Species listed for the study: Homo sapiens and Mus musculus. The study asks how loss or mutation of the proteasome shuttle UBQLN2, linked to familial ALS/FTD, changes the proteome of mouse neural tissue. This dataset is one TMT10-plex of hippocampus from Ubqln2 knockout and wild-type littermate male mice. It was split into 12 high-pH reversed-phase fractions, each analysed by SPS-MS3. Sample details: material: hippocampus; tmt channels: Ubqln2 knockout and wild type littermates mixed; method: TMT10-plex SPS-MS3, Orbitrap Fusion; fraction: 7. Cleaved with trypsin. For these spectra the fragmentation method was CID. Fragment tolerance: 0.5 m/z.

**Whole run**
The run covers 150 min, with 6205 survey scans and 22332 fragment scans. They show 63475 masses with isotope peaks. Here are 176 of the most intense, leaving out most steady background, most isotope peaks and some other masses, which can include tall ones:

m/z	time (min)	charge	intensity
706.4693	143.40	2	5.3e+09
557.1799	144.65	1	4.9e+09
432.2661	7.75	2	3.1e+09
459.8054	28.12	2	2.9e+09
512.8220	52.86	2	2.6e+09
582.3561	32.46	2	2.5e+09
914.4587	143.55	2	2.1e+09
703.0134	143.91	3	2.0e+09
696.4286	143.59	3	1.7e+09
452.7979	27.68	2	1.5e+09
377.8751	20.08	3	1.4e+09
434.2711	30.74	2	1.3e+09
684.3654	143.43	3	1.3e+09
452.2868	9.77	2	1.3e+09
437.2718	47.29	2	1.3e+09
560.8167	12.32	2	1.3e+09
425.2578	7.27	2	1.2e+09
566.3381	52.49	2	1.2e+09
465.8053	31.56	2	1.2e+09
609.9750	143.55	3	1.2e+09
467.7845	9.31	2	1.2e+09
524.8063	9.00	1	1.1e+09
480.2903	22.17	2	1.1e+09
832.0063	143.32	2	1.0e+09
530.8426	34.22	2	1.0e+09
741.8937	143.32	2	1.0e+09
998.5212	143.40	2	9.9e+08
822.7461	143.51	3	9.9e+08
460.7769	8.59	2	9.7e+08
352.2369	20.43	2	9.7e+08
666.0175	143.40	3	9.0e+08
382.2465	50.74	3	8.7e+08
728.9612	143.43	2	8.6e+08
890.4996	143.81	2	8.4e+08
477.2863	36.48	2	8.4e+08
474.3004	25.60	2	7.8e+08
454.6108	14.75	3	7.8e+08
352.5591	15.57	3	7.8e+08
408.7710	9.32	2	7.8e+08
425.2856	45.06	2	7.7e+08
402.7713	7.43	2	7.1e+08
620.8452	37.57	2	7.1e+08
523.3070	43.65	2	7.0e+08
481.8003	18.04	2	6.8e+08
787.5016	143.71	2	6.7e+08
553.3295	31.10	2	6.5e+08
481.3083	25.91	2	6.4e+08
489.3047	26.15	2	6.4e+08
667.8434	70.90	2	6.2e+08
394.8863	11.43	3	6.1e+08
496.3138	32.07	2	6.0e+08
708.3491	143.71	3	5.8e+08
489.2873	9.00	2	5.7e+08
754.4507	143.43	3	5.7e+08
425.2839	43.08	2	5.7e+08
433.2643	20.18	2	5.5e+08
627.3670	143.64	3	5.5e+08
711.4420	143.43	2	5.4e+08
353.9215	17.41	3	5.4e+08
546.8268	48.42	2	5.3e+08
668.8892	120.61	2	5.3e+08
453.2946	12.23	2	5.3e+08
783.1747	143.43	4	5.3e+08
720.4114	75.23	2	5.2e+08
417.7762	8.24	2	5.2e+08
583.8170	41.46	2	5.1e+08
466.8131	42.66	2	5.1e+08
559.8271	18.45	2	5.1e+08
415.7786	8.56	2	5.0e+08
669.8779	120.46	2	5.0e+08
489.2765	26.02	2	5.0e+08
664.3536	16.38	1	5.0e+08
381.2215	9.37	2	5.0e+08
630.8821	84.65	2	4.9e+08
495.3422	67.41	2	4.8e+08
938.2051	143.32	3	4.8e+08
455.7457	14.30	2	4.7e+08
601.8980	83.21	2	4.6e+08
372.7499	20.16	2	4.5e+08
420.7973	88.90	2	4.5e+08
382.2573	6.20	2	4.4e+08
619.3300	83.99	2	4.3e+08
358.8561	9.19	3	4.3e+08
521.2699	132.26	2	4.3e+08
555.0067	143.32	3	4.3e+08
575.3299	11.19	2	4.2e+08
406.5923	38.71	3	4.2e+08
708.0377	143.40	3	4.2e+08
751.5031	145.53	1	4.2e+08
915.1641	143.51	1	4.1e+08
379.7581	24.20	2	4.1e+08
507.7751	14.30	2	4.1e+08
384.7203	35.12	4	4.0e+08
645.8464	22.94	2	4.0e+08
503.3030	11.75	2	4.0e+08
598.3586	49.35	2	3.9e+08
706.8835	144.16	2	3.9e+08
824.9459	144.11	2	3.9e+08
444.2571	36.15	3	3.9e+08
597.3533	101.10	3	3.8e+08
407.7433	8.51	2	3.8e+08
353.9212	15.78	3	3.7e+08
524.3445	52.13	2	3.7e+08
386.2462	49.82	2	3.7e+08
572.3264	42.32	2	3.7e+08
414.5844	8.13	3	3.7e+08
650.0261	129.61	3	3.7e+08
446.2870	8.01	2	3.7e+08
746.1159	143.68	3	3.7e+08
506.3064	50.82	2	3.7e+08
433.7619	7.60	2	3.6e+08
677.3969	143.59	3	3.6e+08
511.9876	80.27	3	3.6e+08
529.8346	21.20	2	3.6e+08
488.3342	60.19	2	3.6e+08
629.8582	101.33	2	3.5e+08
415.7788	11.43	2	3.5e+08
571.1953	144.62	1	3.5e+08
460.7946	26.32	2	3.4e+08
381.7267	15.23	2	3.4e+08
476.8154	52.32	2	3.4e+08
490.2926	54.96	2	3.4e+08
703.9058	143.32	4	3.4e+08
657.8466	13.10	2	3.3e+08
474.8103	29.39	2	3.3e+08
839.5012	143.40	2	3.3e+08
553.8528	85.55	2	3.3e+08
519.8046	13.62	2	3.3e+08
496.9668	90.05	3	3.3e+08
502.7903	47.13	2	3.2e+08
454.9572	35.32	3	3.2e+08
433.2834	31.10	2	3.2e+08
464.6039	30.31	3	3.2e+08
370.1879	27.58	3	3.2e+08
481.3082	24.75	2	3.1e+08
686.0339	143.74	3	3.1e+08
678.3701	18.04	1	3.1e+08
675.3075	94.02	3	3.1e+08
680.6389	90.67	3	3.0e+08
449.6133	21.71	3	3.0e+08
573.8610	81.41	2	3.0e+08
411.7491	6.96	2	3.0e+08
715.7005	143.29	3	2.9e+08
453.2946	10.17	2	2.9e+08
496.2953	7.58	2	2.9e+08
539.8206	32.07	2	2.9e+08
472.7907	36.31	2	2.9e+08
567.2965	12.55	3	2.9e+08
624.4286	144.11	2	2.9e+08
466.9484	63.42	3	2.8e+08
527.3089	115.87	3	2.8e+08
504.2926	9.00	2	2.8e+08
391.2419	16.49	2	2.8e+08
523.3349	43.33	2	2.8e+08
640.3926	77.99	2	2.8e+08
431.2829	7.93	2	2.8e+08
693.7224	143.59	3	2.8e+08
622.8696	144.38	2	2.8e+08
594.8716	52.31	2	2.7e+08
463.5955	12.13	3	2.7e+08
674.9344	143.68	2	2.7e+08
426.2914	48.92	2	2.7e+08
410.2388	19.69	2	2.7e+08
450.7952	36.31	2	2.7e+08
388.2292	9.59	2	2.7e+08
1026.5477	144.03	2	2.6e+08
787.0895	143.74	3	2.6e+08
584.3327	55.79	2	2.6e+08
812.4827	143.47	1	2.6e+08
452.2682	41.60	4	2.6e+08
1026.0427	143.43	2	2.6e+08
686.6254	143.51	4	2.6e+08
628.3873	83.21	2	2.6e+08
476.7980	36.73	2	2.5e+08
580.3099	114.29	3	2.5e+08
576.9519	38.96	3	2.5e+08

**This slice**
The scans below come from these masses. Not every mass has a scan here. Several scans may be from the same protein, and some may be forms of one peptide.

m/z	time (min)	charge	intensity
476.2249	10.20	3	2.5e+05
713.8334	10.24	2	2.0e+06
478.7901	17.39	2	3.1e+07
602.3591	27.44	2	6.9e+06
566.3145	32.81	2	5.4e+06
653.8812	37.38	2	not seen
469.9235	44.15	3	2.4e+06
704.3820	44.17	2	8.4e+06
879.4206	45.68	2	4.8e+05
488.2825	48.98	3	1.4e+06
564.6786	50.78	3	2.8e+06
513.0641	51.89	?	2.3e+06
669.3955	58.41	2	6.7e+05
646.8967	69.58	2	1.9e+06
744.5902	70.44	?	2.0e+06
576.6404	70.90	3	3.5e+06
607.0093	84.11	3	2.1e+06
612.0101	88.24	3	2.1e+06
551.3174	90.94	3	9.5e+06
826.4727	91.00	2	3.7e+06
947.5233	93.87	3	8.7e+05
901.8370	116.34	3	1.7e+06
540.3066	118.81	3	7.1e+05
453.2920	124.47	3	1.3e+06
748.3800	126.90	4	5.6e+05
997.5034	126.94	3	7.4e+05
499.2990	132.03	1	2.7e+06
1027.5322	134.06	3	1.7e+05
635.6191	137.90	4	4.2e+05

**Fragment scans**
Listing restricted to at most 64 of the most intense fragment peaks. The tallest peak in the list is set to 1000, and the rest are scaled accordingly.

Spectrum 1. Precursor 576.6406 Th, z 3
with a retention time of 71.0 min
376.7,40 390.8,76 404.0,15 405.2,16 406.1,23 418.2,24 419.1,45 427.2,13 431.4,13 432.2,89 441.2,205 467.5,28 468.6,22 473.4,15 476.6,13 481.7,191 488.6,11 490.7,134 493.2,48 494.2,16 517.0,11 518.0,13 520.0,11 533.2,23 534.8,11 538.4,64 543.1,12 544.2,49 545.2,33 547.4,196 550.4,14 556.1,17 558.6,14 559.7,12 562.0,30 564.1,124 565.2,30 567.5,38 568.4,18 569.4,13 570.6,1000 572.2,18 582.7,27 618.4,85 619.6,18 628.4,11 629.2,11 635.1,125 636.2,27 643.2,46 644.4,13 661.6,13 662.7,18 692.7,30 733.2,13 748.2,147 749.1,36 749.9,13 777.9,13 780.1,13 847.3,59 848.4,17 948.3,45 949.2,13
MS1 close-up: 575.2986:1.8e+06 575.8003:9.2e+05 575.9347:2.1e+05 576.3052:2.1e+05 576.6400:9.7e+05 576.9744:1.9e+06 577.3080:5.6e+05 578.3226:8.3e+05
Annotated peaks: 406.1 y3; 432.2 b6-H2O^2+; 441.2 b6^2+; 481.7 b7-H2O^2+; 490.7 b7^2+; 493.2 y4; 494.2 y4 iso1; 544.2 a3; 547.4 b8^2+; 564.1 y5; 565.2 y5 iso1; 570.6 p-H2O^3+; 582.7 b9^2+; 618.4 b10^2+; 635.1 y6; 636.2 y6 iso1; 643.2 b4; 748.2 y7; 749.1 y7 iso1; 847.3 y8; 848.4 y8 iso1; 948.3 y9; 949.2 y9 iso1
Proposed peptide: (tmt)-DLNAHTVLAASC(cam)AR
Match probability: 0.99
Source protein: Protein THEM6 (Them6, Q80ZW2)

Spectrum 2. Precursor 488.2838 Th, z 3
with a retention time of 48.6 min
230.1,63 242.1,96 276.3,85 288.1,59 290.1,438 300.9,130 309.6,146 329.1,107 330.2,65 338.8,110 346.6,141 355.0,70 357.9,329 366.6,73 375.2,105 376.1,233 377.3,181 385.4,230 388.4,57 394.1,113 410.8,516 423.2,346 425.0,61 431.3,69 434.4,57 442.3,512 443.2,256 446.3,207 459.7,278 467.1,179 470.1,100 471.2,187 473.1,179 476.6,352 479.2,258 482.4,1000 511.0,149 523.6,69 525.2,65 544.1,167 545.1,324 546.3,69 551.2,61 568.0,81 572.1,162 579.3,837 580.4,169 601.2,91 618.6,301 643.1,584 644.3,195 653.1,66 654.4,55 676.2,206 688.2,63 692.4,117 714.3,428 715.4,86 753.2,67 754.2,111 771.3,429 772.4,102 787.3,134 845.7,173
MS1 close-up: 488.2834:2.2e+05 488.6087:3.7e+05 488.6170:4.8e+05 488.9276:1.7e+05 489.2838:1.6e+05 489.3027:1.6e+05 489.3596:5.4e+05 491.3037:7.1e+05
Annotated peaks: 290.1 b3^2+; 329.1 y3 or b1; 346.6 b4^2+; 410.8 b5^2+; 442.3 b2; 443.2 y4; 446.3 b6^2+; 482.4 p-H2O^3+; 511.0 b7^2+; 551.2 a3; 568.0 y10^2+ or b8^2+; 572.1 y5; 579.3 b3; 580.4 b3 iso1; 643.1 y6; 644.3 y6 iso1; 692.4 b4; 754.2 y7-NH3; 771.3 y7; 772.4 y7 iso1
Proposed peptide: (tmt)-VIHIQAENGPR
Match probability: 0.99
Source protein: Hyaluronan and proteoglycan link protein 1 (Hapln1, Q9QUP5)

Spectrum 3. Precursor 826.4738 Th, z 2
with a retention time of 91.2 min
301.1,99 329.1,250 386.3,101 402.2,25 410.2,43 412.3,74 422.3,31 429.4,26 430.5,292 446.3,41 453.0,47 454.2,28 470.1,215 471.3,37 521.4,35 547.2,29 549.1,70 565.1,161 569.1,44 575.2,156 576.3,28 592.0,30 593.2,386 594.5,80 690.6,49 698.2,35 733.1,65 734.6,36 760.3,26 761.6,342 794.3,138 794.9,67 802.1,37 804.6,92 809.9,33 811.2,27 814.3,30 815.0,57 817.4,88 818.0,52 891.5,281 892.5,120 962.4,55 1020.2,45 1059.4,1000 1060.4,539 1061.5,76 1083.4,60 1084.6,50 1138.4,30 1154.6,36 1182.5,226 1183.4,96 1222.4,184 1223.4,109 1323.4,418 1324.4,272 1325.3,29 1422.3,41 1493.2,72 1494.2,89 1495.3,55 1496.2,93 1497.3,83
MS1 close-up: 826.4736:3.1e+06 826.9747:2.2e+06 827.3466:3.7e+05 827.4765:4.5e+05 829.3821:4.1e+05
Annotated peaks: 301.1 a1; 329.1 b1; 402.2 a2; 412.3 b2-H2O; 446.3 y8^2+; 453.0 y4-NH3; 470.1 y4; 471.3 y4 iso1; 565.1 a3; 569.1 y5; 575.2 b3-H2O; 576.3 b3-H2O iso1; 593.2 b3; 794.3 y7; 817.4 p-H2O^2+; 891.5 y8; 892.5 y8 iso1; 962.4 y9; 1059.4 y10; 1060.4 y10 iso1; 1083.4 b8; 1154.6 a9; 1182.5 b9; 1183.4 b9 iso1; 1222.4 y11; 1223.4 y11 iso1; 1323.4 y12; 1324.4 y12 iso1
Proposed peptide: (tmt)-VTYPAPPQVPPTR
Match probability: 0.99
Source protein: Disks large homolog 3 (Dlg3, P70175)

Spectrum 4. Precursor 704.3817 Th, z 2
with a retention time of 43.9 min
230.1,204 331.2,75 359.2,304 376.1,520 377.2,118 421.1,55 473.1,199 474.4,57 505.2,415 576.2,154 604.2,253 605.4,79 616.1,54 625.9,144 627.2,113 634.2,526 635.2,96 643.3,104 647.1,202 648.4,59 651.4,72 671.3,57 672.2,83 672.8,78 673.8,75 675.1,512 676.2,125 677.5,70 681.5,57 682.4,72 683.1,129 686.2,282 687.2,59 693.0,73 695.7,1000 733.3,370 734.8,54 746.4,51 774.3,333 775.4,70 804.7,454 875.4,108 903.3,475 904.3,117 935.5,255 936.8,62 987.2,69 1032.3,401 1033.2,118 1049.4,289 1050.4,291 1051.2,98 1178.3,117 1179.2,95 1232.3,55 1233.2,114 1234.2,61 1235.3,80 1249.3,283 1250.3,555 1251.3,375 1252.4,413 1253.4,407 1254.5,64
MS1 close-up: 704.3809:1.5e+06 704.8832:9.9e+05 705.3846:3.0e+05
Annotated peaks: 331.2 a1; 359.2 b1; 376.1 y1; 377.2 y1 iso1; 473.1 b2; 505.2 y2; 576.2 a3; 604.2 b3; 616.1 y3-H2O; 634.2 y3; 635.2 y3 iso1; 675.1 b4; 676.2 b4 iso1; 695.7 p-H2O^2+; 733.3 y4; 746.4 a5; 774.3 b5; 775.4 b5 iso1; 903.3 b6; 904.3 b6 iso1; 935.5 y6; 1032.3 b7; 1033.2 b7 iso1; 1049.4 y7
Proposed peptide: (tmt)-ENMAVEEK(tmt)
Match probability: 0.99
Source protein: Coiled-coil domain-containing protein 9 (Ccdc9, Q8VC31)

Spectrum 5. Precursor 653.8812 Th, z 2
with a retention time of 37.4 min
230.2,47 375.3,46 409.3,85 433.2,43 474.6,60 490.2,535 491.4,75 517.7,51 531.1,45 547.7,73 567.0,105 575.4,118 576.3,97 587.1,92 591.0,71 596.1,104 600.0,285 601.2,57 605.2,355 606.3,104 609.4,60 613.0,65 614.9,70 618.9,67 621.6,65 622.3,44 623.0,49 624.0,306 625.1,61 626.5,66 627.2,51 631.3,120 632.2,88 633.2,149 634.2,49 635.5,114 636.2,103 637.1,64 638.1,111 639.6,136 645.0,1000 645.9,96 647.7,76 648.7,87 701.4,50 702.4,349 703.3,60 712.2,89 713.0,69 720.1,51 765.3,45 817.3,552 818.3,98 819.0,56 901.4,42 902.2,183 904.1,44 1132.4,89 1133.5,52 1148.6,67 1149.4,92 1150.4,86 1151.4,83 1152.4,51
Annotated peaks: 490.2 y4; 491.4 y4 iso1; 567.0 b6^2+; 605.2 y5; 606.3 y5 iso1; 645.0 p-H2O^2+; 702.4 b2; 703.3 b2 iso1; 817.3 b3; 818.3 b3 iso1; 1132.4 b6; 1133.5 b6 iso1
Proposed peptide: (tmt)-K(tmt)DDMLAR
Match probability: 0.95
Source protein: LIM domain only 7 (Lmo7, A0AAQ4VMW3)

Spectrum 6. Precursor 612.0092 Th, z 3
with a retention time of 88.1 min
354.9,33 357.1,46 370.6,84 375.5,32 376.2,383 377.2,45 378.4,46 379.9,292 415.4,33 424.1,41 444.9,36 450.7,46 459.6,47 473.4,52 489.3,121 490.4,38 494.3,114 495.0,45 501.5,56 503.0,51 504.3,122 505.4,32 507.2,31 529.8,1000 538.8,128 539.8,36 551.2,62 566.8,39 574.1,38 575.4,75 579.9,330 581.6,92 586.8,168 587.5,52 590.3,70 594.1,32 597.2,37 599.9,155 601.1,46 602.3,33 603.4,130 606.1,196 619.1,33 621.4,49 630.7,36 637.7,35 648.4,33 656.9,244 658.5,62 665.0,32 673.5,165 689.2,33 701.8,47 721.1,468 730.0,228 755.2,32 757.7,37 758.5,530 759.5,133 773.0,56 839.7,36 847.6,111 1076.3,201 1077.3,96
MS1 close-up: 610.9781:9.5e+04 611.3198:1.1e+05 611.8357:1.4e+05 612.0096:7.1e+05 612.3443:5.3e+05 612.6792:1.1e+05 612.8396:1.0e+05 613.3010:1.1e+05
Annotated peaks: 376.2 y1; 377.2 y1 iso1; 379.9 y5^2+; 489.3 y2; 490.4 y2 iso1; 494.3 y8^2+ or b8-H2O^2+; 529.8 b9-H2O^2+; 538.8 b9^2+; 590.3 y3; 606.1 p-H2O^3+; 673.5 b12^2+; 721.1 b13-H2O^2+; 730.0 b13^2+; 758.5 y5; 759.5 y5 iso1; 1076.3 b9; 1077.3 b9 iso1
Proposed peptide: (tmt)-VSDGMQASAPATLK(tmt)
Match probability: 0.90
Source protein: Chondroitin sulfate proteoglycan 4 (Cspg4, Q8VHY0)

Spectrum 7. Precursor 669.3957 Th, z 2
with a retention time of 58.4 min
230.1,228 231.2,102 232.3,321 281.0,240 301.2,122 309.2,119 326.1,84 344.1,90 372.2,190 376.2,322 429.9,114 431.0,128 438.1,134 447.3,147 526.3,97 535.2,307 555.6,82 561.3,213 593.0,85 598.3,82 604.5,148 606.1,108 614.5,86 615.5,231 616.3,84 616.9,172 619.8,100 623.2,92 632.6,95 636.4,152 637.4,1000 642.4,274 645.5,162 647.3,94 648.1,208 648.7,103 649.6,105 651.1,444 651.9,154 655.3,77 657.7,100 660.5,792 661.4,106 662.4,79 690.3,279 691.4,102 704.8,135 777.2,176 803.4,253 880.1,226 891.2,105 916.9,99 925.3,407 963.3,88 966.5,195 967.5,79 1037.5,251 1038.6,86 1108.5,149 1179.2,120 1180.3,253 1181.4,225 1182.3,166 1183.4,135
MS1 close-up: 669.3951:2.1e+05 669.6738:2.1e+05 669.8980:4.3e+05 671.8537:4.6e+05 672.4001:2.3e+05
Annotated peaks: 301.2 b1; 344.1 a2; 372.2 b2; 376.2 y1; 447.3 y2; 535.2 b3; 561.3 y3; 660.5 p-H2O^2+; 690.3 y4; 691.4 y4 iso1; 777.2 b5; 803.4 y5; 966.5 y6; 967.5 y6 iso1; 1037.5 y7; 1038.6 y7 iso1
Proposed peptide: (tmt)-AAYIENAK(tmt)
Match probability: 0.99
Source protein: COP9 signalosome complex subunit 5 (Cops5, O35864)

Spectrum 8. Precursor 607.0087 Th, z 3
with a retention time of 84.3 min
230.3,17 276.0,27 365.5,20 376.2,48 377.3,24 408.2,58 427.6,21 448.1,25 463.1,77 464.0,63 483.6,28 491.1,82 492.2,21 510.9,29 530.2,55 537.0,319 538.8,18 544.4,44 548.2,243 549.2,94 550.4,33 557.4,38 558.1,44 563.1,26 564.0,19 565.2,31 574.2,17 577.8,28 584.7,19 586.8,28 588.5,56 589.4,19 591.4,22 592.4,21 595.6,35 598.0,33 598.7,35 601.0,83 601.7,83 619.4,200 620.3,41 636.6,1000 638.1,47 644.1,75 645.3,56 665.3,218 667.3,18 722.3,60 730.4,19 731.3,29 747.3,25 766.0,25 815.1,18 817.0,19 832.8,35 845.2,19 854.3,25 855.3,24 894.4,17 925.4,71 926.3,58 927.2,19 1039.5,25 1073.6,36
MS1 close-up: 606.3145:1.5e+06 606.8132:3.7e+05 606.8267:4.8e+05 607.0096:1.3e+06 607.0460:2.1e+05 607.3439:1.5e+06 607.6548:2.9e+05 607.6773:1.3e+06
Annotated peaks: 376.2 y1; 463.1 b7^2+; 491.1 y2; 492.2 y2 iso1; 530.2 y3-H2O; 537.0 b8^2+; 548.2 y3; 549.2 y3 iso1; 619.4 y4; 620.3 y4 iso1; 636.6 b10^2+; 665.3 b11^2+; 722.3 b12^2+; 747.3 y5; 854.3 b6; 894.4 y6; 925.4 b7
Proposed peptide: (tmt)-SQQAPLAFQAGDK(tmt)
Match probability: 0.99
Source protein: Chondroitin sulfate proteoglycan 4 (Cspg4, Q8VHY0)

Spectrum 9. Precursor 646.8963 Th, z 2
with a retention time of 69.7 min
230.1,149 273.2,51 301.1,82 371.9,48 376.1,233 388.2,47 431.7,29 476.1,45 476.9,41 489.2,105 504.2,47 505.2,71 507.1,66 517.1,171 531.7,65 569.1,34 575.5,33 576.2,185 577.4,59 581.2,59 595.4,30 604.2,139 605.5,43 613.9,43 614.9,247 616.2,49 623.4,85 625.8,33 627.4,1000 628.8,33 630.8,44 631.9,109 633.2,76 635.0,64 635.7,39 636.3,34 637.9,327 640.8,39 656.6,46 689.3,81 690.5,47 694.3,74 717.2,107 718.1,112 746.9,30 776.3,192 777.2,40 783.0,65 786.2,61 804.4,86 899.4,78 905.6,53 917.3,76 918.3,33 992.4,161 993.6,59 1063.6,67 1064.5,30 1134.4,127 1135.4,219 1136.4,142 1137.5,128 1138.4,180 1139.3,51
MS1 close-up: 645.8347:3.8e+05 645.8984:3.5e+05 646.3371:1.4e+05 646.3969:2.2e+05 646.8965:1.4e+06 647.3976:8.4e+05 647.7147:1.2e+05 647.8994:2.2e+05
Annotated peaks: 273.2 a1; 301.1 b1; 376.1 y1; 388.2 b2; 489.2 y2; 517.1 b3; 576.2 y3; 577.4 y3 iso1; 604.2 b4; 637.9 p-H2O^2+; 689.3 y4; 690.5 y4 iso1; 717.2 b5; 776.3 y5; 777.2 y5 iso1; 786.2 b6-H2O; 804.4 b6; 899.4 b7-H2O; 917.3 b7; 918.3 b7 iso1; 992.4 y7
Proposed peptide: (tmt)-ASESISLK(tmt)
Match probability: 0.99
Source protein: LIM domain only 7 (Lmo7, A0AAQ4VMW3)

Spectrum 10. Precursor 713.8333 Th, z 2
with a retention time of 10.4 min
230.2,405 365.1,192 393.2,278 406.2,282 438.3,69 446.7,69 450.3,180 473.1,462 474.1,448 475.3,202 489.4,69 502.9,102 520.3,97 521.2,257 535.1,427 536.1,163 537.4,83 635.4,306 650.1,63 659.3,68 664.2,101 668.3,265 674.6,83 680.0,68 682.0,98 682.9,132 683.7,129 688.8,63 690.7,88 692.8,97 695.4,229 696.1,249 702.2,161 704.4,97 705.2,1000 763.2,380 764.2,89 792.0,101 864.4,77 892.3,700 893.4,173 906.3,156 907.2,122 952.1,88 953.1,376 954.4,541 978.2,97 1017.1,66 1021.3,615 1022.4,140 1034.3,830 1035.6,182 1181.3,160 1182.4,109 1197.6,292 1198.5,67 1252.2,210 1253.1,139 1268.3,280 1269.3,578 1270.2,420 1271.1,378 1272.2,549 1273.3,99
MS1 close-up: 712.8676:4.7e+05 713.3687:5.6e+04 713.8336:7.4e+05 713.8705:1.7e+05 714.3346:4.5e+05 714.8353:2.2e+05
Annotated peaks: 365.1 a1; 393.2 b1; 406.2 y3; 450.3 b2; 489.4 y8^2+; 521.2 b3; 535.1 y4; 536.1 y4 iso1; 635.4 b4; 664.2 y5; 705.2 p-H2O^2+; 763.2 b5; 764.2 b5 iso1; 792.0 y6; 864.4 a6; 892.3 b6; 893.4 b6 iso1; 906.3 y7; 1021.3 b7; 1022.4 b7 iso1; 1034.3 y9; 1181.3 b8; 1182.4 b8 iso1
Proposed peptide: (tmt)-YGANQEEC(cam)AR
Match probability: 0.99
Source protein: Kinase suppressor of Ras 2 (Ksr2, Q3UVC0)

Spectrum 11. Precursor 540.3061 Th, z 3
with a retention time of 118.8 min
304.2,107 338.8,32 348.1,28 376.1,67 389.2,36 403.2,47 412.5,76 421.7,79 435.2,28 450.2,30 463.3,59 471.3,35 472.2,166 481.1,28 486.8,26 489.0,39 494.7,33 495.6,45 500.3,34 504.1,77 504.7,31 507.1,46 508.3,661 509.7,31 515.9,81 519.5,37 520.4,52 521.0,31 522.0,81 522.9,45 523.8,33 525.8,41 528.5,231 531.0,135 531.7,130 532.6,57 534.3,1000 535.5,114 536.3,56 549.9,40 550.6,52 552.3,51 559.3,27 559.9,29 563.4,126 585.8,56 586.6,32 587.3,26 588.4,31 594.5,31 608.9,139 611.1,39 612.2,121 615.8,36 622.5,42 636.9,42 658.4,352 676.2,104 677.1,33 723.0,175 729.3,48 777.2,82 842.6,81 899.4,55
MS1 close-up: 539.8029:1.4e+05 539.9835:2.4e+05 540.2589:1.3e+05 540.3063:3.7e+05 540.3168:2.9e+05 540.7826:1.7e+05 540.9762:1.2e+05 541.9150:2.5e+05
Annotated peaks: 304.2 y2; 403.2 y3; 472.2 b7^2+; 515.9 y4; 534.3 p-H2O^3+; 608.9 b9^2+; 612.2 b4; 658.4 b10^2+; 676.2 y5; 677.1 y5 iso1; 723.0 b11^2+; 777.2 y6; 842.6 b6
Proposed peptide: (tmt)-VLAVTETC(cam)LVER
Match probability: 0.99
Source protein: DnaJ heat shock protein family (Hsp40) member C13 (Dnajc13, D4AFX7)

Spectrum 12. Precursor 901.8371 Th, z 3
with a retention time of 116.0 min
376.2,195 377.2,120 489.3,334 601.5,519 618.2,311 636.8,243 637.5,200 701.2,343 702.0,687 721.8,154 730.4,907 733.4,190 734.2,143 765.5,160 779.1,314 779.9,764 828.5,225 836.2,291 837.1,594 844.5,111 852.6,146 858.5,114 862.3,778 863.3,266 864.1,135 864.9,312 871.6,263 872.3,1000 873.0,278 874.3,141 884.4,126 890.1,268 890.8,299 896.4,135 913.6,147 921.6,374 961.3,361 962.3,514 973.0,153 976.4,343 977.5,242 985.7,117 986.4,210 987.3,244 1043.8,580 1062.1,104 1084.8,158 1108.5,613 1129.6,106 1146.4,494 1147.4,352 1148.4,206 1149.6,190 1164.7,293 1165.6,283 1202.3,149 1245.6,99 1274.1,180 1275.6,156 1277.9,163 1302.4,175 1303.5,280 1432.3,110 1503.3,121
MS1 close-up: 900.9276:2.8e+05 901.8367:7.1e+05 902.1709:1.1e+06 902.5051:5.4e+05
Annotated peaks: 376.2 y1; 489.3 y2; 601.5 b6^2+; 618.2 y3; 636.8 b7^2+; 701.2 b8^2+; 733.4 y4; 779.9 b10^2+; 836.2 b11^2+; 862.3 y5; 863.3 y5 iso1; 864.9 y14^2+; 872.3 b12^2+; 921.6 y15^2+ or b13^2+; 961.3 y6; 976.4 b4; 977.5 b4 iso1; 986.4 b14^2+; 1043.8 b15^2+; 1108.5 b16^2+; 1146.4 y8; 1147.4 y8 iso1; 1164.7 b17^2+; 1245.6 y9; 1302.4 y10
Proposed peptide: (tmt)-K(tmt)FQNPQAEGVNAVEDEIK(tmt)
Match probability: 0.99
Source protein: AP2-associated protein kinase 1 (Aak1, Q3UHJ0)

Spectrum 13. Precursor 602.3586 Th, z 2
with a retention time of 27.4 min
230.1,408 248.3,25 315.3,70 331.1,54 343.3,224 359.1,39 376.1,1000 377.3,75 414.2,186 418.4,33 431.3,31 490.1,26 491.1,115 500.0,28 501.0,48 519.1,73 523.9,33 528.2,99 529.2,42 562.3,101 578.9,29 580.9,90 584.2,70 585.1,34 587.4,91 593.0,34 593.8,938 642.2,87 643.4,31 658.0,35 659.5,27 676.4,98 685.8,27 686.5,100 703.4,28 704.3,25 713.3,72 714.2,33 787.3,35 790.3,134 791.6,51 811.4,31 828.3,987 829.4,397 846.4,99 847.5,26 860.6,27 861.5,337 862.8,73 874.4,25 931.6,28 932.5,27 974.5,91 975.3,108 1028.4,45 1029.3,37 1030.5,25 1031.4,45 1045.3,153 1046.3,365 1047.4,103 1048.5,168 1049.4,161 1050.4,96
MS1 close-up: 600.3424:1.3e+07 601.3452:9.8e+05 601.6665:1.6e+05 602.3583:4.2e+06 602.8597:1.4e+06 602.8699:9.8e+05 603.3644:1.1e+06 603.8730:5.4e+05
Annotated peaks: 343.3 b1; 359.1 y1-NH3; 376.1 y1; 414.2 b2; 431.3 y6^2+; 491.1 y2; 528.2 b3; 529.2 b3 iso1; 562.3 y3; 642.2 b4; 643.4 b4 iso1; 676.4 y4; 713.3 b5; 714.2 b5 iso1; 790.3 y5; 811.4 b6-NH3; 828.3 b6; 829.4 b6 iso1; 861.5 y6
Proposed peptide: (tmt)-LANNADK(tmt)
Match probability: 0.99
Source protein: Transmembrane and coiled-coil domains protein 2 (Tmcc2, Q80W04)

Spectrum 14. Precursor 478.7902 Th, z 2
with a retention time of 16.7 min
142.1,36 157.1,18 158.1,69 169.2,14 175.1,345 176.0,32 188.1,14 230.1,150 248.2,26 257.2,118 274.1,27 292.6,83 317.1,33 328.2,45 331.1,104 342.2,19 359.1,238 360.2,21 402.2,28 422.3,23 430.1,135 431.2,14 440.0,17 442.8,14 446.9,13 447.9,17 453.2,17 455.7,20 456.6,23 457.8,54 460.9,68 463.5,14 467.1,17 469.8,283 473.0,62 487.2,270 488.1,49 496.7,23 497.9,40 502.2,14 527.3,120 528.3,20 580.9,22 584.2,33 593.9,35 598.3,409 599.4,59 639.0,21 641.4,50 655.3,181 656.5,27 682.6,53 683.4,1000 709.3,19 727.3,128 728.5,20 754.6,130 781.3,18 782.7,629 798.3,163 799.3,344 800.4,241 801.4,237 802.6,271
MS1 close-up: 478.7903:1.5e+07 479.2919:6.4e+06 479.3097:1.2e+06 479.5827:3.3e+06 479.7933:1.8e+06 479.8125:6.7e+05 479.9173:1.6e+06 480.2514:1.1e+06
Annotated peaks: 175.1 y1; 257.2 y2-NH3; 274.1 y2; 331.1 a1; 359.1 b1; 360.2 b1 iso1; 402.2 a2; 430.1 b2; 431.2 b2 iso1; 469.8 p-H2O^2+; 487.2 b3; 488.1 b3 iso1; 527.3 y5; 528.3 y5 iso1; 584.2 b4; 598.3 y6; 599.4 y6 iso1; 655.3 a5; 683.4 b5
Proposed peptide: (tmt)-EAGPVVR
Match probability: 0.98
Source protein: Disks large homolog 3 (Dlg3, P70175)

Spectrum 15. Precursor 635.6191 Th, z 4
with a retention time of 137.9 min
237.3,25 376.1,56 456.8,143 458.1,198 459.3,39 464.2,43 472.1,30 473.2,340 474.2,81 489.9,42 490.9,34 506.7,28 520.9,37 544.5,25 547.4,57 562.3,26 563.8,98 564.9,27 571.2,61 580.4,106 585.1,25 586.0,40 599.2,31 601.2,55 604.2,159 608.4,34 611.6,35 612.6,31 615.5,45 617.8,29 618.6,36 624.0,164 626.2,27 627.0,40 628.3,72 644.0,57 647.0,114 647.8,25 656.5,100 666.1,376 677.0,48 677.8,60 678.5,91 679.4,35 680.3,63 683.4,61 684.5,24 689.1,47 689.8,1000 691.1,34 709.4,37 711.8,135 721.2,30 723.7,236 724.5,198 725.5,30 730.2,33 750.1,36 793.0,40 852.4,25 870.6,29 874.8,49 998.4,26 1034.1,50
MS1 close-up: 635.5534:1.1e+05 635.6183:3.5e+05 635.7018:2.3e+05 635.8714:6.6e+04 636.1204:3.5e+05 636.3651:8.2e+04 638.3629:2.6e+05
Annotated peaks: no assignments
Proposed peptide: no confident match

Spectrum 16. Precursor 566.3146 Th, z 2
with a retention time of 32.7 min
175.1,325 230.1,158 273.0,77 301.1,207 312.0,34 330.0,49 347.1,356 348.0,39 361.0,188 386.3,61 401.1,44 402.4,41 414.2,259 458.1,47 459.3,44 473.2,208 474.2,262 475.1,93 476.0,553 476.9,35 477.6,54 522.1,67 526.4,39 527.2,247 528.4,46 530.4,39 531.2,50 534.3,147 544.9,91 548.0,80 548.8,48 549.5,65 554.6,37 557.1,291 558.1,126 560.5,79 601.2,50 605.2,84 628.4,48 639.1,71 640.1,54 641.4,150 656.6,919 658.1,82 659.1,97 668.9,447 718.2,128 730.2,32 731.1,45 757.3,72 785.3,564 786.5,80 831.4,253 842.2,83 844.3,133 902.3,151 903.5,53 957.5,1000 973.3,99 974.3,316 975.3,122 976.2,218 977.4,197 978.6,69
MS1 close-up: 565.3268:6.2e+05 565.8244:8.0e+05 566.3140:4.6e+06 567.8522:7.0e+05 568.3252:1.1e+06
Annotated peaks: 175.1 y1; 301.1 b1; 330.0 y3-NH3; 347.1 y3; 386.3 a2; 414.2 b2; 458.1 y4-H2O; 476.0 y4; 476.9 y4 iso1; 527.2 b3; 557.1 p-H2O^2+; 605.2 y5; 628.4 a4; 656.6 b4; 718.2 y6; 785.3 b5; 786.5 b5 iso1; 831.4 y7; 842.2 b6; 957.5 b7
Proposed peptide: (tmt)-AIIEEGDR
Match probability: 0.99
Source protein: DnaJ heat shock protein family (Hsp40) member C13 (Dnajc13, D4AFX7)

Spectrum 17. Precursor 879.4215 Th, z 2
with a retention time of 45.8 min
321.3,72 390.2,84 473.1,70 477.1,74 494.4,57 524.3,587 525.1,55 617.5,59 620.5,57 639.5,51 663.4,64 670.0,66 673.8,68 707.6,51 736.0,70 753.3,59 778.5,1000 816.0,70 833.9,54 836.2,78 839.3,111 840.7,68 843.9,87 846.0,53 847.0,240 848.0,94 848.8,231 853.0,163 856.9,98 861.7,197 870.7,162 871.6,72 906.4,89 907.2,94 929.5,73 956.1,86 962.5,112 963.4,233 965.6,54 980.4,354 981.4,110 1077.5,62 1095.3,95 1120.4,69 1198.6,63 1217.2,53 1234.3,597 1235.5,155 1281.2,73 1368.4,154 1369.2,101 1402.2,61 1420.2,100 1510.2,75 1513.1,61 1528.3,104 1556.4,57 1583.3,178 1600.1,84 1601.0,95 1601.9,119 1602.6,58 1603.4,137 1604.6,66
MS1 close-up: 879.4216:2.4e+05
Annotated peaks: 390.2 b1; 477.1 b2; 524.3 y4; 525.1 y4 iso1; 663.4 b4; 736.0 y6-NH3; 753.3 y6; 778.5 b5; 906.4 b6; 980.4 y8; 981.4 y8 iso1; 1077.5 y9-H2O; 1095.3 y9; 1234.3 b9; 1368.4 y12
Proposed peptide: (tmt)-C(cam)SSVDQVNDSVYR
Match probability: 0.99
Source protein: Family with sequence similarity 171, member A1 (Fam171a1, A2ATK9)

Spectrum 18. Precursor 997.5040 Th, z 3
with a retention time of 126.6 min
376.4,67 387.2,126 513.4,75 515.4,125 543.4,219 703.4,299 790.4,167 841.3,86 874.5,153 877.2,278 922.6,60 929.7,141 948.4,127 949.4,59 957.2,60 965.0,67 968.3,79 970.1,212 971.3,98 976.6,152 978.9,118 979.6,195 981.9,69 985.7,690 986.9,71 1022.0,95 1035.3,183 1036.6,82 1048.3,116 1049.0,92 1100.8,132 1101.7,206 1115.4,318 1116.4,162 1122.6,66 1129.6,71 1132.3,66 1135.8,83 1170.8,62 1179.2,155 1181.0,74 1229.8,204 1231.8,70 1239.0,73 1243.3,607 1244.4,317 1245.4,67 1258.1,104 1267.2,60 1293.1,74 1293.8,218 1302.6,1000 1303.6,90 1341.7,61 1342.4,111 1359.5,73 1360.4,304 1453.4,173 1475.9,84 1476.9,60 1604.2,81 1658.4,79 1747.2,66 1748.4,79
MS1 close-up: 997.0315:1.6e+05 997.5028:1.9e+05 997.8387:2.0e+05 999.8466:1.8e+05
Annotated peaks: 387.2 y3; 515.4 y5 or a3; 543.4 b3; 703.4 y7 or b4; 790.4 y8; 874.5 y18^2+; 877.2 y9; 929.7 b6 or y19-H2O^2+; 948.4 y10; 949.4 y10 iso1; 978.9 b16^2+ or y20-H2O^2+; 1022.0 b17^2+; 1035.3 y11; 1115.4 b8; 1116.4 b8 iso1; 1135.8 b20-H2O^2+ or y23-H2O^2+; 1179.2 b21-H2O^2+; 1229.8 b22-H2O^2+; 1239.0 b22^2+; 1258.1 b23-H2O^2+; 1267.2 b23^2+; 1293.8 b24-H2O^2+; 1302.6 b24^2+; 1360.4 b25^2+
Proposed peptide: (tmt)-LTVC(cam)PESVQPLSSQSLSASSSTGADPR
Match probability: 0.90
Source protein: Chondroitin sulfate proteoglycan 4 (Cspg4, Q8VHY0)

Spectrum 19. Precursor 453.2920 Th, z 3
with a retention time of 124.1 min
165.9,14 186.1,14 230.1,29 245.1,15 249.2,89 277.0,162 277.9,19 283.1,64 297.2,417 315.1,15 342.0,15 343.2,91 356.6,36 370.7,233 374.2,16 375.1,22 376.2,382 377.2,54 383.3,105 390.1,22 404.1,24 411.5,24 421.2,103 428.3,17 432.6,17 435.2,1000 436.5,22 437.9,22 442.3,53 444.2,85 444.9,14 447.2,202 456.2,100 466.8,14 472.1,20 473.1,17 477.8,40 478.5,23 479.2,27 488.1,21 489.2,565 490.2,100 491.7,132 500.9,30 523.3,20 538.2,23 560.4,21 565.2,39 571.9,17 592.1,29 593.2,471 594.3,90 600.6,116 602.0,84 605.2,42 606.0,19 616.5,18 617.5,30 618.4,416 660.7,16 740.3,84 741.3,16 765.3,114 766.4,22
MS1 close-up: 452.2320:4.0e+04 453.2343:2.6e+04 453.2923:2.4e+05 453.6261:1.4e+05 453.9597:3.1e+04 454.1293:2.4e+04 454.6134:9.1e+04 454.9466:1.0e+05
Annotated peaks: 297.2 b3^2+; 343.2 b1; 370.7 b4^2+; 376.2 y1; 377.2 y1 iso1; 383.3 y4^2+; 435.2 b5^2+; 447.2 p-H2O^3+; 456.2 b2; 489.2 y2; 490.2 y2 iso1; 491.7 b6^2+; 565.2 a3; 593.2 b3; 594.3 b3 iso1; 618.4 y3; 740.3 b4; 741.3 b4 iso1; 765.3 y4; 766.4 y4 iso1
Proposed peptide: (tmt)-IIHFEIK(tmt)
Match probability: 0.99
Source protein: Netrin-G1 (Ntng1, Q8R4G0)

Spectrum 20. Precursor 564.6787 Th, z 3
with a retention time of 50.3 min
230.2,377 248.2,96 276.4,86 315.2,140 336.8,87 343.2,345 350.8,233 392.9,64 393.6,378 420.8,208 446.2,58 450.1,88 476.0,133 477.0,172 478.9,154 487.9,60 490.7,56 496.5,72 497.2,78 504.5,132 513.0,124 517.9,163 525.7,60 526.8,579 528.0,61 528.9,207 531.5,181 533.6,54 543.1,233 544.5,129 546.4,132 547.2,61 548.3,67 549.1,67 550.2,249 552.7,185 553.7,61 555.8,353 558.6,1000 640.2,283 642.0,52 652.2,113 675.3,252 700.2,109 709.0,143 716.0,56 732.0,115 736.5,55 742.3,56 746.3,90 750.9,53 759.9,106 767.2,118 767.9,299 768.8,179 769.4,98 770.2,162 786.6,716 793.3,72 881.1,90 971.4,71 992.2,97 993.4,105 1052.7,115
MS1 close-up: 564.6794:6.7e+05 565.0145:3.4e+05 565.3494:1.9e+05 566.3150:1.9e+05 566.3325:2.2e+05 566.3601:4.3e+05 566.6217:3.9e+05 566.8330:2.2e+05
Annotated peaks: 315.2 a1; 343.2 b1; 350.8 b2^2+; 446.2 y4; 487.9 y10-H2O^2+; 517.9 b6-H2O^2+; 526.8 b6^2+; 543.1 y5; 558.6 p-H2O^3+; 640.2 y6; 675.3 y11^2+; 716.0 b10^2+; 759.9 b11^2+; 769.4 a3; 1052.7 b6
Proposed peptide: (tmt)-LK(tmt)PPGTPPPSSR
Match probability: 0.99
Source protein: Kinase suppressor of Ras 2 (Ksr2, Q3UVC0)

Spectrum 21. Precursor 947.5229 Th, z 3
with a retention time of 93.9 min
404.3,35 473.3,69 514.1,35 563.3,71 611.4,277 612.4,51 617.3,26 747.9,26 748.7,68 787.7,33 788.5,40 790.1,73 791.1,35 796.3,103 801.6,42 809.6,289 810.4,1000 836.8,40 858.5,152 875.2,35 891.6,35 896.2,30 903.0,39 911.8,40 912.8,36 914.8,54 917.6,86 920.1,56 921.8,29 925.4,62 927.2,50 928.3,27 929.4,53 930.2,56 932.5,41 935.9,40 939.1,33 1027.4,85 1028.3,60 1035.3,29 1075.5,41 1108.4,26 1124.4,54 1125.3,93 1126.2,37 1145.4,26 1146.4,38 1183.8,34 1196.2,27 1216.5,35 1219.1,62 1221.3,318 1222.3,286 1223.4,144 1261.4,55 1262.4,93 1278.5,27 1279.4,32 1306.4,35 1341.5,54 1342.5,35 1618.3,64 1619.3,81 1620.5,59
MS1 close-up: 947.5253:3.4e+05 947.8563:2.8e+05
Annotated peaks: 611.4 y10^2+; 617.3 y4; 790.1 y11^2+; 810.4 b11^2+; 858.5 b12^2+; 903.0 y13^2+; 930.2 y7; 1027.4 y8; 1028.3 y8 iso1; 1035.3 b8; 1124.4 y9; 1221.3 y10; 1222.3 y10 iso1; 1261.4 b10; 1262.4 y20^2+
Proposed peptide: (tmt)-SSPC(cam)STGEILK(tmt)PPPPSEGSPK(tmt) picked at isotope +1
Match probability: 0.99
Source protein: Calmodulin-regulated spectrin-associated protein 3 (Camsap3, Q80VC9)

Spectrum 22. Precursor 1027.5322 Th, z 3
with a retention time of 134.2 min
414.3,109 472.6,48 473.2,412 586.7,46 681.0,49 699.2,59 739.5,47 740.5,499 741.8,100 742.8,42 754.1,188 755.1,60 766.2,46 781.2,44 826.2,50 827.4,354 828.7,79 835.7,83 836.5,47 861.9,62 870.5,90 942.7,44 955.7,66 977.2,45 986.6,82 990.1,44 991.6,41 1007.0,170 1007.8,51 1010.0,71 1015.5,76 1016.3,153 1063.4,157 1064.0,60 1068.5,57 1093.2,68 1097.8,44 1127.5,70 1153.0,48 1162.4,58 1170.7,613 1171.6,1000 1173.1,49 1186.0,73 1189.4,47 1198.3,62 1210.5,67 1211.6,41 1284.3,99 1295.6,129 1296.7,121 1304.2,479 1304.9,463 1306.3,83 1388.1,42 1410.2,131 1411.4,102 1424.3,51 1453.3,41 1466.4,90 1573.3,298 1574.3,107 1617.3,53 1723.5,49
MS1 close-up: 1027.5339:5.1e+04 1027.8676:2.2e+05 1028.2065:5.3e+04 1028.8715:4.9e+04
Annotated peaks: 414.3 y6^2+; 473.2 y2; 740.5 y5; 827.4 y6; 835.7 b16^2+ or y14^2+; 1007.0 b20^2+; 1063.4 b21^2+; 1068.5 y8; 1127.5 b22^2+; 1170.7 b23^2+; 1295.6 b26-H2O^2+; 1304.2 b26^2+
Proposed peptide: (tmt)-LGSSSSSSSGGSAEYPGDAVLQSPGLPK(tmt)
Match probability: 0.90
Source protein: Pancreatic progenitor cell differentiation and proliferation factor (Ppdpf, Q9CR37)

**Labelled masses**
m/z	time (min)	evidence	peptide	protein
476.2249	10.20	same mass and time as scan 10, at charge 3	(tmt)-YGANQEEC(cam)AR	Ksr2
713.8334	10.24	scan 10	(tmt)-YGANQEEC(cam)AR	Ksr2
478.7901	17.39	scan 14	(tmt)-EAGPVVR	Dlg3
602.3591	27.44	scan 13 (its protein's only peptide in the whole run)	(tmt)-LANNADK(tmt)	Tmcc2 (rests on one peptide)
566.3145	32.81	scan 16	(tmt)-AIIEEGDR	Dnajc13
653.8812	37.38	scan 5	(tmt)-K(tmt)DDMLAR	Lmo7
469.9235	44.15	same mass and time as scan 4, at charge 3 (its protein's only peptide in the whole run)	(tmt)-ENMAVEEK(tmt)	Ccdc9 (rests on one peptide)
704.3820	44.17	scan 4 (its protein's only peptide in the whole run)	(tmt)-ENMAVEEK(tmt)	Ccdc9 (rests on one peptide)
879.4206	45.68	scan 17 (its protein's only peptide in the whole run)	(tmt)-C(cam)SSVDQVNDSVYR	Fam171a1 (rests on one peptide)
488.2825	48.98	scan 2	(tmt)-VIHIQAENGPR	Hapln1
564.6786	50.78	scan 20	(tmt)-LK(tmt)PPGTPPPSSR	Ksr2
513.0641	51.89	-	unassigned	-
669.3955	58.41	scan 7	(tmt)-AAYIENAK(tmt)	Cops5
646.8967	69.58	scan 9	(tmt)-ASESISLK(tmt)	Lmo7
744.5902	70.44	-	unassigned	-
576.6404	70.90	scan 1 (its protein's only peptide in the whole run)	(tmt)-DLNAHTVLAASC(cam)AR	Them6 (rests on one peptide)
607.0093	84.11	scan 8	(tmt)-SQQAPLAFQAGDK(tmt)	Cspg4
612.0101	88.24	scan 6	(tmt)-VSDGMQASAPATLK(tmt)	Cspg4
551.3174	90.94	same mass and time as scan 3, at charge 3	(tmt)-VTYPAPPQVPPTR	Dlg3
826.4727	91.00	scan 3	(tmt)-VTYPAPPQVPPTR	Dlg3
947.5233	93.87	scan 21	(tmt)-SSPC(cam)STGEILK(tmt)PPPPSEGSPK(tmt) picked at isotope +1	Camsap3
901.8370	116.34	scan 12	(tmt)-K(tmt)FQNPQAEGVNAVEDEIK(tmt)	Aak1
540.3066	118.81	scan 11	(tmt)-VLAVTETC(cam)LVER	Dnajc13
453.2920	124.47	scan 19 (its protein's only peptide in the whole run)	(tmt)-IIHFEIK(tmt)	Ntng1 (rests on one peptide)
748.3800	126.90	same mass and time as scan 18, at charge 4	(tmt)-LTVC(cam)PESVQPLSSQSLSASSSTGADPR	Cspg4
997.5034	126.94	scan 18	(tmt)-LTVC(cam)PESVQPLSSQSLSASSSTGADPR	Cspg4
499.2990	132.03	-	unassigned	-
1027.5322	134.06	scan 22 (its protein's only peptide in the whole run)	(tmt)-LGSSSSSSSGGSAEYPGDAVLQSPGLPK(tmt)	Ppdpf (rests on one peptide)
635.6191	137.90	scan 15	unassigned	-

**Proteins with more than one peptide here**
- Scans 3 and 14: 2 peptides of Disks large homolog 3 (Dlg3, P70175). These scans cover residues 223-229 and 372-384 of its 849 residues.
- Scans 5 and 9: 2 peptides of LIM domain only 7 (Lmo7, A0AAQ4VMW3). These scans cover residues 585-591 and 1178-1185 of its 1713 residues.
- Scans 6, 8 and 18: 3 peptides of Chondroitin sulfate proteoglycan 4 (Cspg4, Q8VHY0). These scans cover residues 235-247, 643-656 and 1595-1621 of its 2327 residues.
- Scans 10 and 20: 2 peptides of Kinase suppressor of Ras 2 (Ksr2, Q3UVC0). These scans cover residues 134-143 and 286-297 of its 951 residues.
- Scans 11 and 16: 2 peptides of DnaJ heat shock protein family (Hsp40) member C13 (Dnajc13, D4AFX7). These scans cover residues 254-265 and 587-594 of its 2248 residues.